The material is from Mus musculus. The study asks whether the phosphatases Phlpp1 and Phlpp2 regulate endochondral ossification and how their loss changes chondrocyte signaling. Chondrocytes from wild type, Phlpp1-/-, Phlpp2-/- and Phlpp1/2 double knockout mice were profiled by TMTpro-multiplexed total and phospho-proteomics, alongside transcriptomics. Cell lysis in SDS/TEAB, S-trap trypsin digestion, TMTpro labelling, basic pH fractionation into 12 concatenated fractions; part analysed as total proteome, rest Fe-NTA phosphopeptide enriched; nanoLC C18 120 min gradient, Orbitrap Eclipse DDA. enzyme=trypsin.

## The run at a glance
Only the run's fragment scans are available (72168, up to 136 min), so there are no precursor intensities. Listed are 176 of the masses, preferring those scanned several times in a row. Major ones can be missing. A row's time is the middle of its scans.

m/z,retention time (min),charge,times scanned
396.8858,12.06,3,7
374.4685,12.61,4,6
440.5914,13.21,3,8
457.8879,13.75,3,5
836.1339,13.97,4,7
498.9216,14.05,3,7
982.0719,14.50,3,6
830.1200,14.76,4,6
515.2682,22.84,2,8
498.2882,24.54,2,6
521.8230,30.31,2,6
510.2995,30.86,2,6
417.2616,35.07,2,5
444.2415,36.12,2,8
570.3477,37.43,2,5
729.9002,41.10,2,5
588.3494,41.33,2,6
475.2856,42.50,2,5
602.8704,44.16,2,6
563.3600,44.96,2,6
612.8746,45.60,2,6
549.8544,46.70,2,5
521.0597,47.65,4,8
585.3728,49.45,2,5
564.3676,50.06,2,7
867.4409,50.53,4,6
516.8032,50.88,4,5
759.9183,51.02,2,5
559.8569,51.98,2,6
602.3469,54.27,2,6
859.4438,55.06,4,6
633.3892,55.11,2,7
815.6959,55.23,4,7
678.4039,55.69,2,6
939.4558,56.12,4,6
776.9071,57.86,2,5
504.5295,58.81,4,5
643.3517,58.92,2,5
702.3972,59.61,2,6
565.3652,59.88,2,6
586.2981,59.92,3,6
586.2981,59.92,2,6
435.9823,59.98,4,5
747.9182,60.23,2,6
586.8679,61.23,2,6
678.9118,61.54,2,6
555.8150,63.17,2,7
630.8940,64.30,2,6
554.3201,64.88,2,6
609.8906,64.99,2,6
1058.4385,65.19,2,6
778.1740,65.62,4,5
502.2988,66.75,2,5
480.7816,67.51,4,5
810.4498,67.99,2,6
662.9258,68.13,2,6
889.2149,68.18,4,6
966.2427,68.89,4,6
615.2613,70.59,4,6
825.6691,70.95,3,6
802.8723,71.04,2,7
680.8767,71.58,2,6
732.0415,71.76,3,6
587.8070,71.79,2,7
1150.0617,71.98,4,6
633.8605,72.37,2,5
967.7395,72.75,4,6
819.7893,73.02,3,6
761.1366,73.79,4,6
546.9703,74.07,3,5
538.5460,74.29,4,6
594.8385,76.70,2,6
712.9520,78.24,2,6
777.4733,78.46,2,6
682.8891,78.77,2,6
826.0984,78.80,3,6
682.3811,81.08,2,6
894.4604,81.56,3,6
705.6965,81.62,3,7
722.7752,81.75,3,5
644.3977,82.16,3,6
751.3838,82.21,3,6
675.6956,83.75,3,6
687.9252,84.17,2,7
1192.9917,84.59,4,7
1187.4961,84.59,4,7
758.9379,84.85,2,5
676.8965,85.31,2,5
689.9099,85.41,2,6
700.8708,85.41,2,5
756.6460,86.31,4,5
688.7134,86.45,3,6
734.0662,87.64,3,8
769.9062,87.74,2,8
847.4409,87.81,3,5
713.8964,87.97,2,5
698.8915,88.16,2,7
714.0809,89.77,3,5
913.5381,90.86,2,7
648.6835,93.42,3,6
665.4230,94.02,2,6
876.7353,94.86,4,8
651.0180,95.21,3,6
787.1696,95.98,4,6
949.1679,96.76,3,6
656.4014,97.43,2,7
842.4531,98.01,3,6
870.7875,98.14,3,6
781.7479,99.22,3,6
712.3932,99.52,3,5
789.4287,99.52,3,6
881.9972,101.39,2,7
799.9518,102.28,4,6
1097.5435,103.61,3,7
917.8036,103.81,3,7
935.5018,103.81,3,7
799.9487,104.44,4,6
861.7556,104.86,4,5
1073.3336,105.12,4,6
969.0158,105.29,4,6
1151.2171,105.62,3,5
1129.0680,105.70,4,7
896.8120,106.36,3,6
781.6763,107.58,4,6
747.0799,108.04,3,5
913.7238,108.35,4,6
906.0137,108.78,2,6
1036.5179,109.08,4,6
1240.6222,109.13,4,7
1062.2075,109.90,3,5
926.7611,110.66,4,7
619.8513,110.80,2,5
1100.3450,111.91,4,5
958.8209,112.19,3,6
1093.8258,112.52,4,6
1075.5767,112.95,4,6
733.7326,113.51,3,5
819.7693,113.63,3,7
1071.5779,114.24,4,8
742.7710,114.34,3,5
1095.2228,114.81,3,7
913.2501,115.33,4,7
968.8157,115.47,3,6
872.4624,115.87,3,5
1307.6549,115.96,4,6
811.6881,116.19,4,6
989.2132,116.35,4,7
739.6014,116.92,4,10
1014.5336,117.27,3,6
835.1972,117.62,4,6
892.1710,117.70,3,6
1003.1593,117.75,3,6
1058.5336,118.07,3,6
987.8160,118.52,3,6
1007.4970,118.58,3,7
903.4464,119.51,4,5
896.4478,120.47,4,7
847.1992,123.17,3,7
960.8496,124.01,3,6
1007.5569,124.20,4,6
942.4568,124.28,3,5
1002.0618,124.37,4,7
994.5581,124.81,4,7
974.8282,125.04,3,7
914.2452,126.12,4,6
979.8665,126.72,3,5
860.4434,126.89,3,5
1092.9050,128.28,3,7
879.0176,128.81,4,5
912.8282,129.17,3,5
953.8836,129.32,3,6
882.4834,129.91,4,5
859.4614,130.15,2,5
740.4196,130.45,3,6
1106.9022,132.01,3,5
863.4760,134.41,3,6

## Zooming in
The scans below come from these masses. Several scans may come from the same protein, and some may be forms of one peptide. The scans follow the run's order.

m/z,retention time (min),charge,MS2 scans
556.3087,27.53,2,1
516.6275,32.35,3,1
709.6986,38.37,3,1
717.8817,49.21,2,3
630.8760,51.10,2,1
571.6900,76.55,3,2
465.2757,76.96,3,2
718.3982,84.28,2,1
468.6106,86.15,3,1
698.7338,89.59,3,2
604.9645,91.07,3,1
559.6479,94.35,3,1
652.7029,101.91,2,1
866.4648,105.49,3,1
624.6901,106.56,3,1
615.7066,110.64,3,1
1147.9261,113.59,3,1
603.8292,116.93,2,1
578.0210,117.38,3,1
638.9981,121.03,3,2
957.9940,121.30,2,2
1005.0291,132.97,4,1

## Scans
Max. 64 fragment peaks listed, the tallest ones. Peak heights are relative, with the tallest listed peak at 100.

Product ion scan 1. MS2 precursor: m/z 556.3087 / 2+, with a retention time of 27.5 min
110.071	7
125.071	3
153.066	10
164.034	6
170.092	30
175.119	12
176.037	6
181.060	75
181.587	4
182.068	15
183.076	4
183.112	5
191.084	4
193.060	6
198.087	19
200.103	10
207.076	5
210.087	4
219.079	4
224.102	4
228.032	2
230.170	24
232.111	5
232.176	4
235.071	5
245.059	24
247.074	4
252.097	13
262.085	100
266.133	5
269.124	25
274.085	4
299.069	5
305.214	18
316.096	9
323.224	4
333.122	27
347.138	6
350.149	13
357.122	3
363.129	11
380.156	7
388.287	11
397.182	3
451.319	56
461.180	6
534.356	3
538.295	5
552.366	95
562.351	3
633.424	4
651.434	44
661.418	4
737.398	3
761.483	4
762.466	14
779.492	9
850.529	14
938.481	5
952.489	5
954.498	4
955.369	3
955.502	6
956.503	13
What each peak is:
mz,ion
191.084,int(M(ox)A-28)
198.087,b2-64
200.103,int(AQ)
219.079,int(M(ox)A)
245.059,b2-17
262.085,b2
269.124,b3-64
305.214,cleaved tag
316.096,b3-17
333.122,b3
347.138,int(M(ox)AQ)
397.182,b4-64
451.319,y1
461.180,b4
534.356,y2-18
552.366,y2
633.424,y3-18
651.434,y3
761.483,y4-18
762.466,y4-17
779.492,y4
850.529,y5
Leading candidate: NM(ox)AQVTK(tmtpro)
Probability correct: 0.99

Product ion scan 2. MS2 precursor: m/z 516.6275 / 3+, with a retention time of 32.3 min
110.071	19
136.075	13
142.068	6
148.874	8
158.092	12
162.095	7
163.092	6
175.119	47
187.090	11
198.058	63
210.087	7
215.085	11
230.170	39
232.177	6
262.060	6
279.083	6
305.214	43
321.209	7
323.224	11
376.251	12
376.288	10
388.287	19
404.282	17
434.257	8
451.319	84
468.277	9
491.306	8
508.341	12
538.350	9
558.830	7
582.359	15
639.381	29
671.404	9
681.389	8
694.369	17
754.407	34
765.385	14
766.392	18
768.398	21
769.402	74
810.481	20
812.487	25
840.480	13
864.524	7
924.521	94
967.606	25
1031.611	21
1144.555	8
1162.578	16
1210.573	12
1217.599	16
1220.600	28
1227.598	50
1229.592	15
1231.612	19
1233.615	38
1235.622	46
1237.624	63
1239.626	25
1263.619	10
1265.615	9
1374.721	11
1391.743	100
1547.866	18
What each peak is:
mz,ion
136.075,immonium Y
158.092,y1-17
175.119,y1
305.214,cleaved tag
468.277,b1
558.830,b4^2
864.524,y4
1547.866,precursor
Leading candidate: (tmtpro)-YSEK(tmtpro)QER
Probability correct: 0.90

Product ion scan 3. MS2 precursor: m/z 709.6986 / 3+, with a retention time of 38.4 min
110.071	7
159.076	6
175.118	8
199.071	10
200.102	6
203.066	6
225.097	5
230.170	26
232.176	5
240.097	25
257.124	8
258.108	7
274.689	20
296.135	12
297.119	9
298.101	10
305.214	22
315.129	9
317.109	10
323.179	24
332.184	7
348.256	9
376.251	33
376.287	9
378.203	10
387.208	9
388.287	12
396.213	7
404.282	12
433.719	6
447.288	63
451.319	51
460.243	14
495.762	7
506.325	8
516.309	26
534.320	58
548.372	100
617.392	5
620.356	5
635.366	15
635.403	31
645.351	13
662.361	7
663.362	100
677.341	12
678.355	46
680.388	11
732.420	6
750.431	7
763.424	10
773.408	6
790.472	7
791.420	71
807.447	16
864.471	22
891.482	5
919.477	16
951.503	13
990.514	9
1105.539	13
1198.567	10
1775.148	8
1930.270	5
What each peak is:
mz,ion
159.076,int(AS)
200.102,int(QA)
203.066,int(DS)
240.097,int(EQ-18)
257.124,int(QQ)
258.108,int(EQ)
274.689,y2^2
305.214,cleaved tag
315.129,int(QAD)
317.109,int(SGGD)
348.256,a1
376.251,b1
447.288,b2
451.319,y1
506.325,a3
516.309,b3-18
534.320,b3
548.372,y2
617.392,y3-18
635.366,a4
635.403,y3
645.351,b4-18
663.362,b4
732.420,y4-18
750.431,y4
763.424,a5
773.408,b5-18
791.420,b5
807.447,y5
864.471,y6
891.482,a6
919.477,b6
951.503,y7
990.514,b7
1105.539,b8
Leading candidate: (tmtpro)-AASEQQADASGGDSPK(tmtpro)
Probability correct: 0.99

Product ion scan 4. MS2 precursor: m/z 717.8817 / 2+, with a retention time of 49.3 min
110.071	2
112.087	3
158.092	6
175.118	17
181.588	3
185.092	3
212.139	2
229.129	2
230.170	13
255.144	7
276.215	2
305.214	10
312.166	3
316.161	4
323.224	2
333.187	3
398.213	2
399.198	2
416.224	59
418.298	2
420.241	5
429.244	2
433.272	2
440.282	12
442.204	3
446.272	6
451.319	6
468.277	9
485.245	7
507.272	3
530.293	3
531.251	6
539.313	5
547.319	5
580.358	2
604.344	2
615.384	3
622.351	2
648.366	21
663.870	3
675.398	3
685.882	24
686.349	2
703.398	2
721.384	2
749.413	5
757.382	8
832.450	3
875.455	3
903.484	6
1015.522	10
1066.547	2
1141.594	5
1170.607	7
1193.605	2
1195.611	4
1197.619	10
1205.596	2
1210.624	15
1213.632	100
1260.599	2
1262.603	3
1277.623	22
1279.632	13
What each peak is:
mz,ion
112.087,immonium R-17
158.092,y1-17
175.118,y1
229.129,y2-17
305.214,cleaved tag
316.161,y3-17
333.187,y3
429.244,y4-17
440.282,a1
446.272,y4
468.277,b1
530.293,y5-17
539.313,b2
547.319,y5
622.351,b3-64
648.366,y6
685.882,precursor-64^2
686.349,b3
749.413,y7
832.450,y8-64
903.484,y9-64
Leading candidate: (tmtpro)-YAM(ox)TTTLSAR
Probability correct: 0.99

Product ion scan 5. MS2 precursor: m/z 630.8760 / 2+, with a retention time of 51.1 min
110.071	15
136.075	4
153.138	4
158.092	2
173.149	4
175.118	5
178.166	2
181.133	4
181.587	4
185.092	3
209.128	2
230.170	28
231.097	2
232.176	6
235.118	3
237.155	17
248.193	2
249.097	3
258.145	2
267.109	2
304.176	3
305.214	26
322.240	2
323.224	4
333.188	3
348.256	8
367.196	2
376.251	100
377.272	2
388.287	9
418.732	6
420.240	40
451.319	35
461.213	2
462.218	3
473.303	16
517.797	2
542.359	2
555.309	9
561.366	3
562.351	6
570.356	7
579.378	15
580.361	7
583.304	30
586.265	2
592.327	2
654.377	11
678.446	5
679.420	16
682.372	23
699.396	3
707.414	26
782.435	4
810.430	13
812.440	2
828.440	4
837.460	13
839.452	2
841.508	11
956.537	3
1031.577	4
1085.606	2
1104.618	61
What each peak is: none made
Leading candidate: no confident match

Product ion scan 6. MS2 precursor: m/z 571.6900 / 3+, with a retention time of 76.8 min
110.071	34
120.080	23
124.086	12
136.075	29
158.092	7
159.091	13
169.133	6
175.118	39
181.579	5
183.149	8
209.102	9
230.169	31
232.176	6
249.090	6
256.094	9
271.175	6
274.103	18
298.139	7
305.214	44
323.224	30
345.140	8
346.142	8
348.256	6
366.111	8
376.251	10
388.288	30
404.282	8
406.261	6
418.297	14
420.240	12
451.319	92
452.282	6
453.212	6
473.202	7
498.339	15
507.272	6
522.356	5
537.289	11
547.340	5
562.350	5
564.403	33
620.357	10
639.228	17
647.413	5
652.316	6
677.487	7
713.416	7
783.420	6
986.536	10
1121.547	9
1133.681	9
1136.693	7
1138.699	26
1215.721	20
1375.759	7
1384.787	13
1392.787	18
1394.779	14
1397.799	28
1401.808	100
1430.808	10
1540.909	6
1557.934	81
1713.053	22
What each peak is:
mz,ion
136.075,immonium Y
158.092,y1-17
175.118,y1
271.175,y2-17
305.214,cleaved tag
420.240,b1
498.339,y4
507.272,b2
620.357,b3
647.413,y8^2
783.420,b4
1215.721,b5
1713.053,precursor
Leading candidate: (tmtpro)-DSLYK(tmtpro)PILR
Probability correct: 0.90

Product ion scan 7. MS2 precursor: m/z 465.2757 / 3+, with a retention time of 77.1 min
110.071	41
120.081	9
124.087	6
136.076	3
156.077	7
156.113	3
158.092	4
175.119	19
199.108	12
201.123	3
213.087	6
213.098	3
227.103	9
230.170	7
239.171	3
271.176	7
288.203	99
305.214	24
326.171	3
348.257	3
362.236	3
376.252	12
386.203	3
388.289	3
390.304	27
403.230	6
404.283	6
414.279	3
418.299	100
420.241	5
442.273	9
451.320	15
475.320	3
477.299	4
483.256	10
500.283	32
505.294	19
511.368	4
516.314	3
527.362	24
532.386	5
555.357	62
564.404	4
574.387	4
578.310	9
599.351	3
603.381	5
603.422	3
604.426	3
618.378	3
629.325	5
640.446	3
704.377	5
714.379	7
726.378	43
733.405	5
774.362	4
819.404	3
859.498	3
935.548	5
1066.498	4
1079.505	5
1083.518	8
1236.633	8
What each peak is:
mz,ion
110.071,immonium H
158.092,y1-17
175.119,y1
199.108,int(PE-28)
213.087,int(PD)
227.103,int(PE)
271.176,y2-17
288.203,y2
305.214,cleaved tag
326.171,int(PDL)
386.203,y3-17
390.304,a1
403.230,y3
418.299,b1
483.256,y4-17
500.283,y4
527.362,a2
555.357,b2
629.325,y5
640.446,a3
726.378,y6
Leading candidate: (tmtpro)-IHIPEPDLR
Probability correct: 0.99

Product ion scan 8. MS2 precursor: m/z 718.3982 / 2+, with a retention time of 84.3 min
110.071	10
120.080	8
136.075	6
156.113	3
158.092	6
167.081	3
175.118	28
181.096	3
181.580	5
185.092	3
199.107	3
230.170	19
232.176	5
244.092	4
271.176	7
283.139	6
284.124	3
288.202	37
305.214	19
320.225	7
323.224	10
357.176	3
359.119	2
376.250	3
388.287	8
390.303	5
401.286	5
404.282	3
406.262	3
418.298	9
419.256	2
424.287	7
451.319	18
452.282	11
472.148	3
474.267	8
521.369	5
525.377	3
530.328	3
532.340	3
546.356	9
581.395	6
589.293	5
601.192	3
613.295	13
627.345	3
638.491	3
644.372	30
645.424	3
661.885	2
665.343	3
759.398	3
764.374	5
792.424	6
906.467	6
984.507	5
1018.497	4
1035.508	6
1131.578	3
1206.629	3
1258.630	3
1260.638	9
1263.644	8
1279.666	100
What each peak is:
mz,ion
158.092,y1-17
175.118,y1
271.176,y2-17
288.202,y2
305.214,cleaved tag
357.176,int(NEL)
359.119,int(DNE)
390.303,a1
401.286,y3
418.298,b1
530.328,y4
546.356,b2
627.345,y5-17
644.372,y5
759.398,y6
792.424,b4
906.467,b5
1018.497,y8
1035.508,b6
Leading candidate: (tmtpro)-LQMDNELLR
Probability correct: 0.99

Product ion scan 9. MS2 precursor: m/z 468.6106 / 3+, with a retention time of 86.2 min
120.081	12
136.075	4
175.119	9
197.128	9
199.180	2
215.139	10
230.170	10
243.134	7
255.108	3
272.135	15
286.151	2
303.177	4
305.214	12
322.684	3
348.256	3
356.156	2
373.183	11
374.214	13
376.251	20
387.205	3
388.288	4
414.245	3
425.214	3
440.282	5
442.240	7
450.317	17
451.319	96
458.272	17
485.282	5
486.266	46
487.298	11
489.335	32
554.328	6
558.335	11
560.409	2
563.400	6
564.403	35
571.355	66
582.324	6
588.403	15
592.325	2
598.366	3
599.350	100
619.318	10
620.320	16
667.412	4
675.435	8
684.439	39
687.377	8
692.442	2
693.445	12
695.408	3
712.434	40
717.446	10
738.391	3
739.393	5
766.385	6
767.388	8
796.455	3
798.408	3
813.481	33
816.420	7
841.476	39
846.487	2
What each peak is:
mz,ion
175.119,y1
286.151,y2-17
303.177,y2
305.214,cleaved tag
348.256,a1
374.214,y3
376.251,b1
487.298,y4
489.335,b2
558.335,y5
560.409,a3
588.403,b3
687.377,y6
717.446,b4
798.408,y7-18
816.420,y7
846.487,b5
Leading candidate: (tmtpro)-ALVEEALAQR
Probability correct: 0.99

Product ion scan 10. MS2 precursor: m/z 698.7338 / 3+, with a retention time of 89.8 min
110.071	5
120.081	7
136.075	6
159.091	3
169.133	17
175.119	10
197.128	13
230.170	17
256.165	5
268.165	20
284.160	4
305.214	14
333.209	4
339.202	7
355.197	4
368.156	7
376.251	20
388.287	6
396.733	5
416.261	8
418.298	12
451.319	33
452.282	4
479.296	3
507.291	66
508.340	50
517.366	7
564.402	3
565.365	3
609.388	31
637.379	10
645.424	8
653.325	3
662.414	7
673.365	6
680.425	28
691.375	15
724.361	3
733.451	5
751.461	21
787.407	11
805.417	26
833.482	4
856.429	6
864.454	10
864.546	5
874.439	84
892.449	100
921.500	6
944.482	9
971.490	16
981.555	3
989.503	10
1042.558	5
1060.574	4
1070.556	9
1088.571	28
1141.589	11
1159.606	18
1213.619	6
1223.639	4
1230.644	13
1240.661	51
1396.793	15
What each peak is:
mz,ion
169.133,int(PV-28)
197.128,int(PV)
256.165,int(AAL)
268.165,int(PVA)
284.160,int(SPV)
305.214,cleaved tag
339.202,int(PVAA)
355.197,int(SPVA)
376.251,b1
451.319,y1
452.282,int(PVAAL)
479.296,a2
507.291,b2
508.340,y2
609.388,y3
662.414,y4-18
673.365,b4-18
680.425,y4
691.375,b4
733.451,y5-18
751.461,y5
787.407,b5-18
805.417,b5
864.454,a6
864.546,y6
874.439,b6-18
892.449,b6
971.490,b7-18
989.503,b7
1060.574,a8
1070.556,b8-18
1088.571,b8
1141.589,b9-18
1159.606,b9
1213.619,b10-17
1230.644,b10
Leading candidate: (tmtpro)-AMPSNSPVAALAATGK(tmtpro)
Probability correct: 0.99

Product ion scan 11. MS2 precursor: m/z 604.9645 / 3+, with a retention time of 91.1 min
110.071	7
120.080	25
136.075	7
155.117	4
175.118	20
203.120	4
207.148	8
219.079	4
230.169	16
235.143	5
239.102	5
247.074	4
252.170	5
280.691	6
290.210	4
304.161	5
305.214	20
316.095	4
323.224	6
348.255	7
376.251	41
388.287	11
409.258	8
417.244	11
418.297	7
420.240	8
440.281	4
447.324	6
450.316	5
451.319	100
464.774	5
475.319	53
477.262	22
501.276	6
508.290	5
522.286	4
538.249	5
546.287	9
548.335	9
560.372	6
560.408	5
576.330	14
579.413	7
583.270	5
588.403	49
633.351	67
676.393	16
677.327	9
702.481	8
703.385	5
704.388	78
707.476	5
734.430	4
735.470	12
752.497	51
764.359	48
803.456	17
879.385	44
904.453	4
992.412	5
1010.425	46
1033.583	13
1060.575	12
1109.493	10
What each peak is:
mz,ion
175.118,y1
219.079,int(SM)
247.074,int(MD)
304.161,y2
305.214,cleaved tag
417.244,y3
420.240,b1
477.262,b2
546.287,y4
548.335,a3
576.330,b3
633.351,b4
676.393,a5
677.327,y5
704.388,b5
764.359,y6
803.456,b6
879.385,y7
992.412,y8-18
1010.425,y8
1109.493,y9
Leading candidate: (tmtpro)-DGVGAVMDSMELER
Probability correct: 0.99

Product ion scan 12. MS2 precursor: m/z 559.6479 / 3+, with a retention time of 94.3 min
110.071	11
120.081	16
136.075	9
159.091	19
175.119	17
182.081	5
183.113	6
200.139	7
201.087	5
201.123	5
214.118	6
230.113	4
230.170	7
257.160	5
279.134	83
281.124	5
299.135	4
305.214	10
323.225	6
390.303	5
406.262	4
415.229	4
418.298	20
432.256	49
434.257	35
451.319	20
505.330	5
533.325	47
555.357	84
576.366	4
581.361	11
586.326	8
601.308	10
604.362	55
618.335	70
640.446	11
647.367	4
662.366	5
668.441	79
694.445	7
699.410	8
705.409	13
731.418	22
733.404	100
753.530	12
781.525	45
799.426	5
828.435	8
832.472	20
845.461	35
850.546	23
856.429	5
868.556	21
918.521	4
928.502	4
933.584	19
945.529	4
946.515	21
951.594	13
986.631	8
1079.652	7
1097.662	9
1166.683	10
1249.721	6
What each peak is:
mz,ion
159.091,immonium W
175.119,y1
183.113,int(TV-18)
201.087,int(AE)
201.123,int(TV)
214.118,int(VN)
257.160,y2-17
305.214,cleaved tag
406.262,a1
415.229,y4-17
432.256,y4
434.257,b1
505.330,a2
533.325,b2
576.366,a3
601.308,y5-17
604.362,b3
618.335,y5
705.409,a4
731.418,y6
733.404,b4
828.435,y7-17
832.472,b5
845.461,y7
918.521,a6
928.502,b6-18
946.515,b6
Leading candidate: (tmtpro)-EVAEVNLWGTVR
Probability correct: 0.99

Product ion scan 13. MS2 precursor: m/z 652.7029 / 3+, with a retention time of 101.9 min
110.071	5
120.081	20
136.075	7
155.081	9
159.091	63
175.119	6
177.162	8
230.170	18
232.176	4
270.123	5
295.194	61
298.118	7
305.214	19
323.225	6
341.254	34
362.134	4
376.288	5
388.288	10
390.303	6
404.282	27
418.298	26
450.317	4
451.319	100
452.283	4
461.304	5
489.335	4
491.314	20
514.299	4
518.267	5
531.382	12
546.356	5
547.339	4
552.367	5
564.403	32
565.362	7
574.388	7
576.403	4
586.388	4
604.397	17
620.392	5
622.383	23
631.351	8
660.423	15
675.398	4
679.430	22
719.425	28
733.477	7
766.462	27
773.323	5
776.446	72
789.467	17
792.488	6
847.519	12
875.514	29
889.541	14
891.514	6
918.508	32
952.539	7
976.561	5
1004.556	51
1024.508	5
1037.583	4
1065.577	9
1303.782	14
What each peak is:
mz,ion
159.091,immonium W
305.214,cleaved tag
376.288,a1
404.282,b1
451.319,y1
491.314,b2
564.403,y2
576.403,a3
586.388,b3-18
604.397,b3
679.430,y3
719.425,b4
766.462,y4
776.446,b5
847.519,a6
875.514,b6
952.539,y5
976.561,a7
1004.556,b7
Leading candidate: (tmtpro)-VSIDGVEWSDIK(tmtpro)
Probability correct: 0.99
Likely co-fragmented peptide: (tmtpro)-LIEEEFPGIGNK(tmtpro) [z=3] - b2 531.382, y2 565.362, y3 622.383, b3 660.423, b4 789.467, y5 792.488, y6 889.541, b5 918.508, b6 1065.577

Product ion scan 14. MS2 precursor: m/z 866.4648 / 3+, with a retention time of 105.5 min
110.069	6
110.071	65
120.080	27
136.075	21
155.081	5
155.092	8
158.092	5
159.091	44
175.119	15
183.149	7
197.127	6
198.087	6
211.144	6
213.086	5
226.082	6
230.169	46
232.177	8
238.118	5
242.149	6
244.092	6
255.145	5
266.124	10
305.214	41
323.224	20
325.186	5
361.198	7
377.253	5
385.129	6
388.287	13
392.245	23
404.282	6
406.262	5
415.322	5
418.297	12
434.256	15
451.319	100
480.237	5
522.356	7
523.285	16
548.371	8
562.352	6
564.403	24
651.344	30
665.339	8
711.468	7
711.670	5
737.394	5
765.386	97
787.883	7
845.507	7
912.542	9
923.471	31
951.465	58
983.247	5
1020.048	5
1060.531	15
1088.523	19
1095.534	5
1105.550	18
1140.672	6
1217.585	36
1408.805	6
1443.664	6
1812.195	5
What each peak is:
mz,ion
110.071,immonium H
120.080,immonium F
159.091,immonium W
226.082,int(EN-18)
242.149,int(QL)
244.092,int(EN)
266.124,int(HQ)
305.214,cleaved tag
392.245,b1
451.319,y1
523.285,b2
564.403,y2
651.344,b3
665.339,b8^2
711.468,y3
737.394,a4
765.386,b4
912.542,y5
923.471,a5
951.465,b5
1060.531,a6
1088.523,b6
Leading candidate: (tmtpro)-SMQNWHQLENLSNFIK(tmtpro)
Probability correct: 0.99

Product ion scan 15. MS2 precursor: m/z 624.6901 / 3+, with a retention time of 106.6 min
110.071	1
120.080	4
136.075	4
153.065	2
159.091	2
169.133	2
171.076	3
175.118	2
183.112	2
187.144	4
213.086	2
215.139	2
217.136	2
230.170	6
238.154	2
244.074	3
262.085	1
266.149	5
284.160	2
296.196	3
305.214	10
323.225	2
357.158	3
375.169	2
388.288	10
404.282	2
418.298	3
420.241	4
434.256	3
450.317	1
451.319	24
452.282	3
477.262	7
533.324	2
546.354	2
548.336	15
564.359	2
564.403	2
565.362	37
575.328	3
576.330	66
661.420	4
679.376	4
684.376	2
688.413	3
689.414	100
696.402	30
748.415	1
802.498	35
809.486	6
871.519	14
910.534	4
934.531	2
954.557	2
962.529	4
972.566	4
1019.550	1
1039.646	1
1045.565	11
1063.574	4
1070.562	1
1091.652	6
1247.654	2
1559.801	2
What each peak is:
mz,ion
187.144,int(TL-28)
215.139,int(TL)
244.074,int(C(cam)T-18)
262.085,int(C(cam)T)
305.214,cleaved tag
357.158,int(LC(cam)T-18)
375.169,int(LC(cam)T)
420.241,b1
451.319,y1
477.262,b2
548.336,a3
565.362,y2
576.330,b3
661.420,a4
679.376,y3-17
689.414,b4
696.402,y3
802.498,b5
809.486,y4
910.534,y5
934.531,a6
962.529,b6
1045.565,b7-18
1063.574,b7
1070.562,y6
Leading candidate: (tmtpro)-DGVILC(cam)TLMNK(tmtpro)
Probability correct: 0.99

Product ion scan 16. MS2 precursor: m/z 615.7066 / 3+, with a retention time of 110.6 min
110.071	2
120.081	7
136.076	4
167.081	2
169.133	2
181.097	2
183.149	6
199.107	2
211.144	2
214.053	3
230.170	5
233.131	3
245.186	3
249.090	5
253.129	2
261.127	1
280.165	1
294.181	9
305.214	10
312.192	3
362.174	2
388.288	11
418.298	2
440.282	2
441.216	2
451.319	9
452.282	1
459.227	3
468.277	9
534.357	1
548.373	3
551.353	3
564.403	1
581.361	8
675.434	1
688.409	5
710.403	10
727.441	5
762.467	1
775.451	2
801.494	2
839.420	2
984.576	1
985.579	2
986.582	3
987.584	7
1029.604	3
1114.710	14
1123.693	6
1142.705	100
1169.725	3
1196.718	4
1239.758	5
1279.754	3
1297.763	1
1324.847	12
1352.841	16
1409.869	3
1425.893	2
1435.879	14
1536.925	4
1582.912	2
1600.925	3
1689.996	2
What each peak is:
mz,ion
136.076,immonium Y
183.149,int(PI-28)
211.144,int(PI)
233.131,int(M(ox)L-28)
245.186,y2
249.090,int(TM(ox))
261.127,int(M(ox)L)
294.181,int(PIT-18)
305.214,cleaved tag
312.192,int(PIT)
362.174,int(ITM(ox))
440.282,a1
459.227,int(PITM(ox))
468.277,b1
581.361,b2
675.434,int(LEK(tmtpro))
710.403,b3
727.441,b7^2
1114.710,a4
1142.705,b4
1239.758,b5
1324.847,a6
1352.841,b6
1435.879,b7-18
1536.925,b8-64
1582.912,b8-18
1600.925,b8
Leading candidate: (tmtpro)-YLEK(tmtpro)PITM(ox)LL
Probability correct: 0.99

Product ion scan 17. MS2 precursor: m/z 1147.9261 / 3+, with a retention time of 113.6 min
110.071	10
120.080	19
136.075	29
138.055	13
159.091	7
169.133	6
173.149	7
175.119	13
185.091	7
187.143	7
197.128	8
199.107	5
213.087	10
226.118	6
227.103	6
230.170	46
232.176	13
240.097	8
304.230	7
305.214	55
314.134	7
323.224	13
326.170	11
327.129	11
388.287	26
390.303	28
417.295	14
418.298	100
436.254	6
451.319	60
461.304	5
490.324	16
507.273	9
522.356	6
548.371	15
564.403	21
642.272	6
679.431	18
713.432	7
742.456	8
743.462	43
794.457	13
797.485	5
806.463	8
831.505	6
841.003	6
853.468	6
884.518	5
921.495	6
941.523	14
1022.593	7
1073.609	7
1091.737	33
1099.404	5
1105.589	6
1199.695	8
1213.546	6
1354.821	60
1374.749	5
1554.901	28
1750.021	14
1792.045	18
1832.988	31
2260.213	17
What each peak is:
mz,ion
120.080,immonium F
136.075,immonium Y
305.214,cleaved tag
390.303,a1
417.295,b2-17^2
418.298,b1
451.319,y1
490.324,b3^2
564.403,y2
679.431,y3
713.432,b7^2
794.457,y4
941.523,y5
1354.821,b6
1554.901,b8
1832.988,b10
Leading candidate: (tmtpro)-LK(tmtpro)ELFDAEYDEGESTYFDDLK(tmtpro) at M+2
Probability correct: 0.99

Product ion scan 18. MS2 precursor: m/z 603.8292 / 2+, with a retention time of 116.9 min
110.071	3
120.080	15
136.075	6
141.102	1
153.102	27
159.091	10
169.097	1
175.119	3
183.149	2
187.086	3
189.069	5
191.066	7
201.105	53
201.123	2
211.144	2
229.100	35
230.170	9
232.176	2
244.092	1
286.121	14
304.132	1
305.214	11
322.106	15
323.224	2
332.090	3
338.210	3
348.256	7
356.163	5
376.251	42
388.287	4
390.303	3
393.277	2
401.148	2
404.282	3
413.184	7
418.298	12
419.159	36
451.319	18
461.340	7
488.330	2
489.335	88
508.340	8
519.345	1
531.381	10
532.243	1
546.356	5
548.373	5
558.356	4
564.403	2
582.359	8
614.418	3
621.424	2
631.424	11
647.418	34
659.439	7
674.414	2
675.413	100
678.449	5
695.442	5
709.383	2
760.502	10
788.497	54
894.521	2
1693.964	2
What each peak is:
mz,ion
159.091,immonium W
183.149,int(LP-28)
189.069,int(MG)
191.066,y2
201.105,int(PM-28)
211.144,int(LP)
229.100,int(PM)
286.121,int(PMG)
305.214,cleaved tag
322.106,y3
348.256,a1
376.251,b1
401.148,y4-18
419.159,y4
461.340,a2
489.335,b2
532.243,y5
647.418,a3
675.413,b3
760.502,a4
788.497,b4
Leading candidate: (tmtpro)-ALWLPMGD
Probability correct: 0.99

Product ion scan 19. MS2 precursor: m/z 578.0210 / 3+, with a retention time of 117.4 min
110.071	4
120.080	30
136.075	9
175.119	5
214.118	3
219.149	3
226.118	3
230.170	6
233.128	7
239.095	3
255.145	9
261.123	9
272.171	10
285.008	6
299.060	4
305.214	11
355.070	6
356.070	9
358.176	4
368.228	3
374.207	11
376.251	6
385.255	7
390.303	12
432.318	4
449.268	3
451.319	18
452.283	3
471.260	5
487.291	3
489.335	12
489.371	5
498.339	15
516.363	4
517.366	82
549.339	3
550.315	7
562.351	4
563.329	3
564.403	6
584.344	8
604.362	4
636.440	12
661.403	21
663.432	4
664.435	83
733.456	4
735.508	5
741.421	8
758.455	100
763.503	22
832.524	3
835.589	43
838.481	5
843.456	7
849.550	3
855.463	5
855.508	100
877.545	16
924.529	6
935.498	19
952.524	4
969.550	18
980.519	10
What each peak is:
mz,ion
120.080,immonium F
136.075,immonium Y
175.119,y1
214.118,int(VN)
233.128,int(PY-28)
255.145,y2-17
261.123,int(PY)
272.171,y2
305.214,cleaved tag
358.176,int(PPY)
368.228,y3-17
374.207,int(PYL)
385.255,y3
390.303,a1
471.260,int(PPYL)
487.291,int(PYLL)
489.371,a2
498.339,y4
517.366,b2
584.344,int(PPYLL)
636.440,a3
661.403,y5
664.435,b3
735.508,a4
741.421,y6-17
758.455,y6
763.503,b4
838.481,y7-17
849.550,a5
855.508,y7
877.545,b5
952.524,y8-17
969.550,y8
Leading candidate: (tmtpro)-LVFVNPPYLLPR
Probability correct: 0.99

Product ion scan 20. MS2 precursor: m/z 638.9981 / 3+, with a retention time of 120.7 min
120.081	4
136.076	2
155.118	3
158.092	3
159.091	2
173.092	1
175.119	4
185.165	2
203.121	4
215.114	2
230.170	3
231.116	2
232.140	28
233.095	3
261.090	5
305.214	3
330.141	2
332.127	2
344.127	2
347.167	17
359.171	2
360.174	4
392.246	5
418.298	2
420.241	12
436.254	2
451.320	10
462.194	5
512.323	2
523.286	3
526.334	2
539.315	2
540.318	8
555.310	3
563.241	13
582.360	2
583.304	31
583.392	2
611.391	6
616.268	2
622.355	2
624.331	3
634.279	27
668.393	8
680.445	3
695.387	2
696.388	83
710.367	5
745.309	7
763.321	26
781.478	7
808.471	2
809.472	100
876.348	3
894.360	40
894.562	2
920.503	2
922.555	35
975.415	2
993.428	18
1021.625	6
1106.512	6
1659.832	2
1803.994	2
What each peak is:
mz,ion
136.076,immonium Y
158.092,y1-17
173.092,int(AT)
175.119,y1
203.121,int(VM-28)
215.114,y2-17
231.116,int(VM)
232.140,y2
233.095,int(ME-28)
261.090,int(ME)
305.214,cleaved tag
330.141,y3-17
332.127,int(MEA)
347.167,y3
392.246,a1
420.241,b1
462.194,y4
555.310,a2
563.241,y5
583.304,b2
616.268,y6-18
634.279,y6
668.393,a3
696.388,b3
745.309,y7-18
763.321,y7
781.478,a4
809.472,b4
876.348,y8-18
894.360,y8
894.562,a5
922.555,b5
975.415,y9-18
993.428,y9
1021.625,b6
1106.512,y10
Leading candidate: (tmtpro)-DYLLLVMEATDDGR
Probability correct: 0.99

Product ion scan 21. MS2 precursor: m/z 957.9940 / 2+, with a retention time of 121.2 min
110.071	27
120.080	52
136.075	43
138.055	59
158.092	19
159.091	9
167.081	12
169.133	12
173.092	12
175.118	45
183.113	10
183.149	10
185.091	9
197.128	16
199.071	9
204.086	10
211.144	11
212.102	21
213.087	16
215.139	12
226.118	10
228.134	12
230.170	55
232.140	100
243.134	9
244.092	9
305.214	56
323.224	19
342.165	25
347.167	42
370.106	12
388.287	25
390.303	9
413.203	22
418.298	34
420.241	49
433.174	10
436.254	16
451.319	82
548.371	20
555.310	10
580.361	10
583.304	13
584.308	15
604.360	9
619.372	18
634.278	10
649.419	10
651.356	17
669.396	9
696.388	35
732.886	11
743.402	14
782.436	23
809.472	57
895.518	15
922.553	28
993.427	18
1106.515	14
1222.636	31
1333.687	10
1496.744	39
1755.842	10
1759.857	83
Same neutral mass as scan 20, at another charge and at about the same time. Shared peaks include that scan's b4, b5, y1, y2, y3, y6, y9 and y10.
What each peak is:
mz,ion
136.075,immonium Y
158.092,y1-17
175.118,y1
232.140,y2
305.214,cleaved tag
347.167,y3
420.241,b1
433.174,int(MEAT)
555.310,a2
583.304,b2
634.278,y6
696.388,b3
809.472,b4
922.553,b5
993.427,y9
1106.515,y10
Leading candidate: (tmtpro)-DYLLLVMEATDDGR
Probability correct: 0.99

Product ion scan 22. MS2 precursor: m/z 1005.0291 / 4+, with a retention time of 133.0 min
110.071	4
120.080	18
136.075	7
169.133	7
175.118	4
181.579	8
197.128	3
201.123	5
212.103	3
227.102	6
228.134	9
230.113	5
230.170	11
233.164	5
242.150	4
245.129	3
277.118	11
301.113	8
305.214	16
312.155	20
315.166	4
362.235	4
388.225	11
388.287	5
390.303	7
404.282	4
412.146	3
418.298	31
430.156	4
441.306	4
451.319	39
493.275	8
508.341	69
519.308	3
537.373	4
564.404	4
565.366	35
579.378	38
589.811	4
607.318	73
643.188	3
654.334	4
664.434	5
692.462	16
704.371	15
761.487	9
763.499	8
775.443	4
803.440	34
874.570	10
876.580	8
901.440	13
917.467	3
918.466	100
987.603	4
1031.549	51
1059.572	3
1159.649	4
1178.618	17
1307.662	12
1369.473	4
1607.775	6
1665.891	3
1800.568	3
What each peak is:
mz,ion
120.080,immonium F
169.133,int(PV-28)
197.128,int(PV)
201.123,int(SL)
212.103,int(NP)
228.134,int(QV)
230.113,int(TQ)
242.150,int(LAG)
277.118,int(FE)
301.113,int(AND)
305.214,cleaved tag
312.155,int(PVD)
315.166,int(QVS)
362.235,b1
430.156,int(EAND)
451.319,y1
493.275,b2
508.341,y2
579.378,y3
607.318,b3
692.462,y4
704.371,b4
763.499,y5
775.443,a5
803.440,b5
876.580,y6
901.440,b6-17
918.466,b6
1031.549,b7
1178.618,b8
1307.662,b9
1607.775,b12
Leading candidate: (tmtpro)-GMNPVDLFEANDLFESGNMTQVQVSLLALAGK(tmtpro)
Probability correct: 0.99

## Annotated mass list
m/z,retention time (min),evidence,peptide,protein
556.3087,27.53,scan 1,NM(ox)AQVTK(tmtpro),Chmp1a
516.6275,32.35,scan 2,(tmtpro)-YSEK(tmtpro)QER,Cnn2
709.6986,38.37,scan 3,(tmtpro)-AASEQQADASGGDSPK(tmtpro),Foxk1
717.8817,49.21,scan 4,(tmtpro)-YAM(ox)TTTLSAR,Myg1
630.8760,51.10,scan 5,not assigned,-
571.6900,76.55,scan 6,(tmtpro)-DSLYK(tmtpro)PILR,Bms1
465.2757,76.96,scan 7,(tmtpro)-IHIPEPDLR,Foxk1
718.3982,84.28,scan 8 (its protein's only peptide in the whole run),(tmtpro)-LQMDNELLR,Usf2 (rests on one peptide)
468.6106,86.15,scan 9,(tmtpro)-ALVEEALAQR,Myg1
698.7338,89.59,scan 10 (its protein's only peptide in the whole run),(tmtpro)-AMPSNSPVAALAATGK(tmtpro),Vapb (rests on one peptide)
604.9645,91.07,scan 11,(tmtpro)-DGVGAVMDSMELER,Gfm1
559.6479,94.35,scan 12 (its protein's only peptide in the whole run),(tmtpro)-EVAEVNLWGTVR,Bdh1 (rests on one peptide)
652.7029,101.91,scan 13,(tmtpro)-VSIDGVEWSDIK(tmtpro),Pacs1
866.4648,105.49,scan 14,(tmtpro)-SMQNWHQLENLSNFIK(tmtpro),Cnn2
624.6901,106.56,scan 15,(tmtpro)-DGVILC(cam)TLMNK(tmtpro),Cnn2
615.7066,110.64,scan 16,(tmtpro)-YLEK(tmtpro)PITM(ox)LL,Dlat
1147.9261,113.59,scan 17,(tmtpro)-LK(tmtpro)ELFDAEYDEGESTYFDDLK(tmtpro) at M+2,Bms1
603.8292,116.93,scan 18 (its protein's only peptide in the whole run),(tmtpro)-ALWLPMGD,Aldh16a1 (rests on one peptide)
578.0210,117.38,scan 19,(tmtpro)-LVFVNPPYLLPR,Cand2
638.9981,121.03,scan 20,(tmtpro)-DYLLLVMEATDDGR,Apmap
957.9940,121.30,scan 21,(tmtpro)-DYLLLVMEATDDGR,Apmap
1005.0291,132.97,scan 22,(tmtpro)-GMNPVDLFEANDLFESGNMTQVQVSLLALAGK(tmtpro),Cnn2

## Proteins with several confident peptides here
- Scans 2, 14, 15 and 22: 4 peptides of Calponin-2 (Cnn2, Q08093). These scans cover residues 56-66, 78-93, 99-130 and 146-152 of its 305 residues.
- Scans 3 and 7: 2 peptides of Forkhead box protein K1 (Foxk1, P42128). These scans cover residues 213-221 and 272-287 of its 719 residues.
- Scans 4 and 9: 2 peptides of MYG1 exonuclease (Myg1, Q9JK81). These scans cover residues 188-197 and 243-252 of its 380 residues.
- Scans 6 and 17: 2 peptides of MKIAA0187 protein (Bms1, Q6ZQH0). These scans cover residues 839-859 and 1155-1163 of its 1287 residues.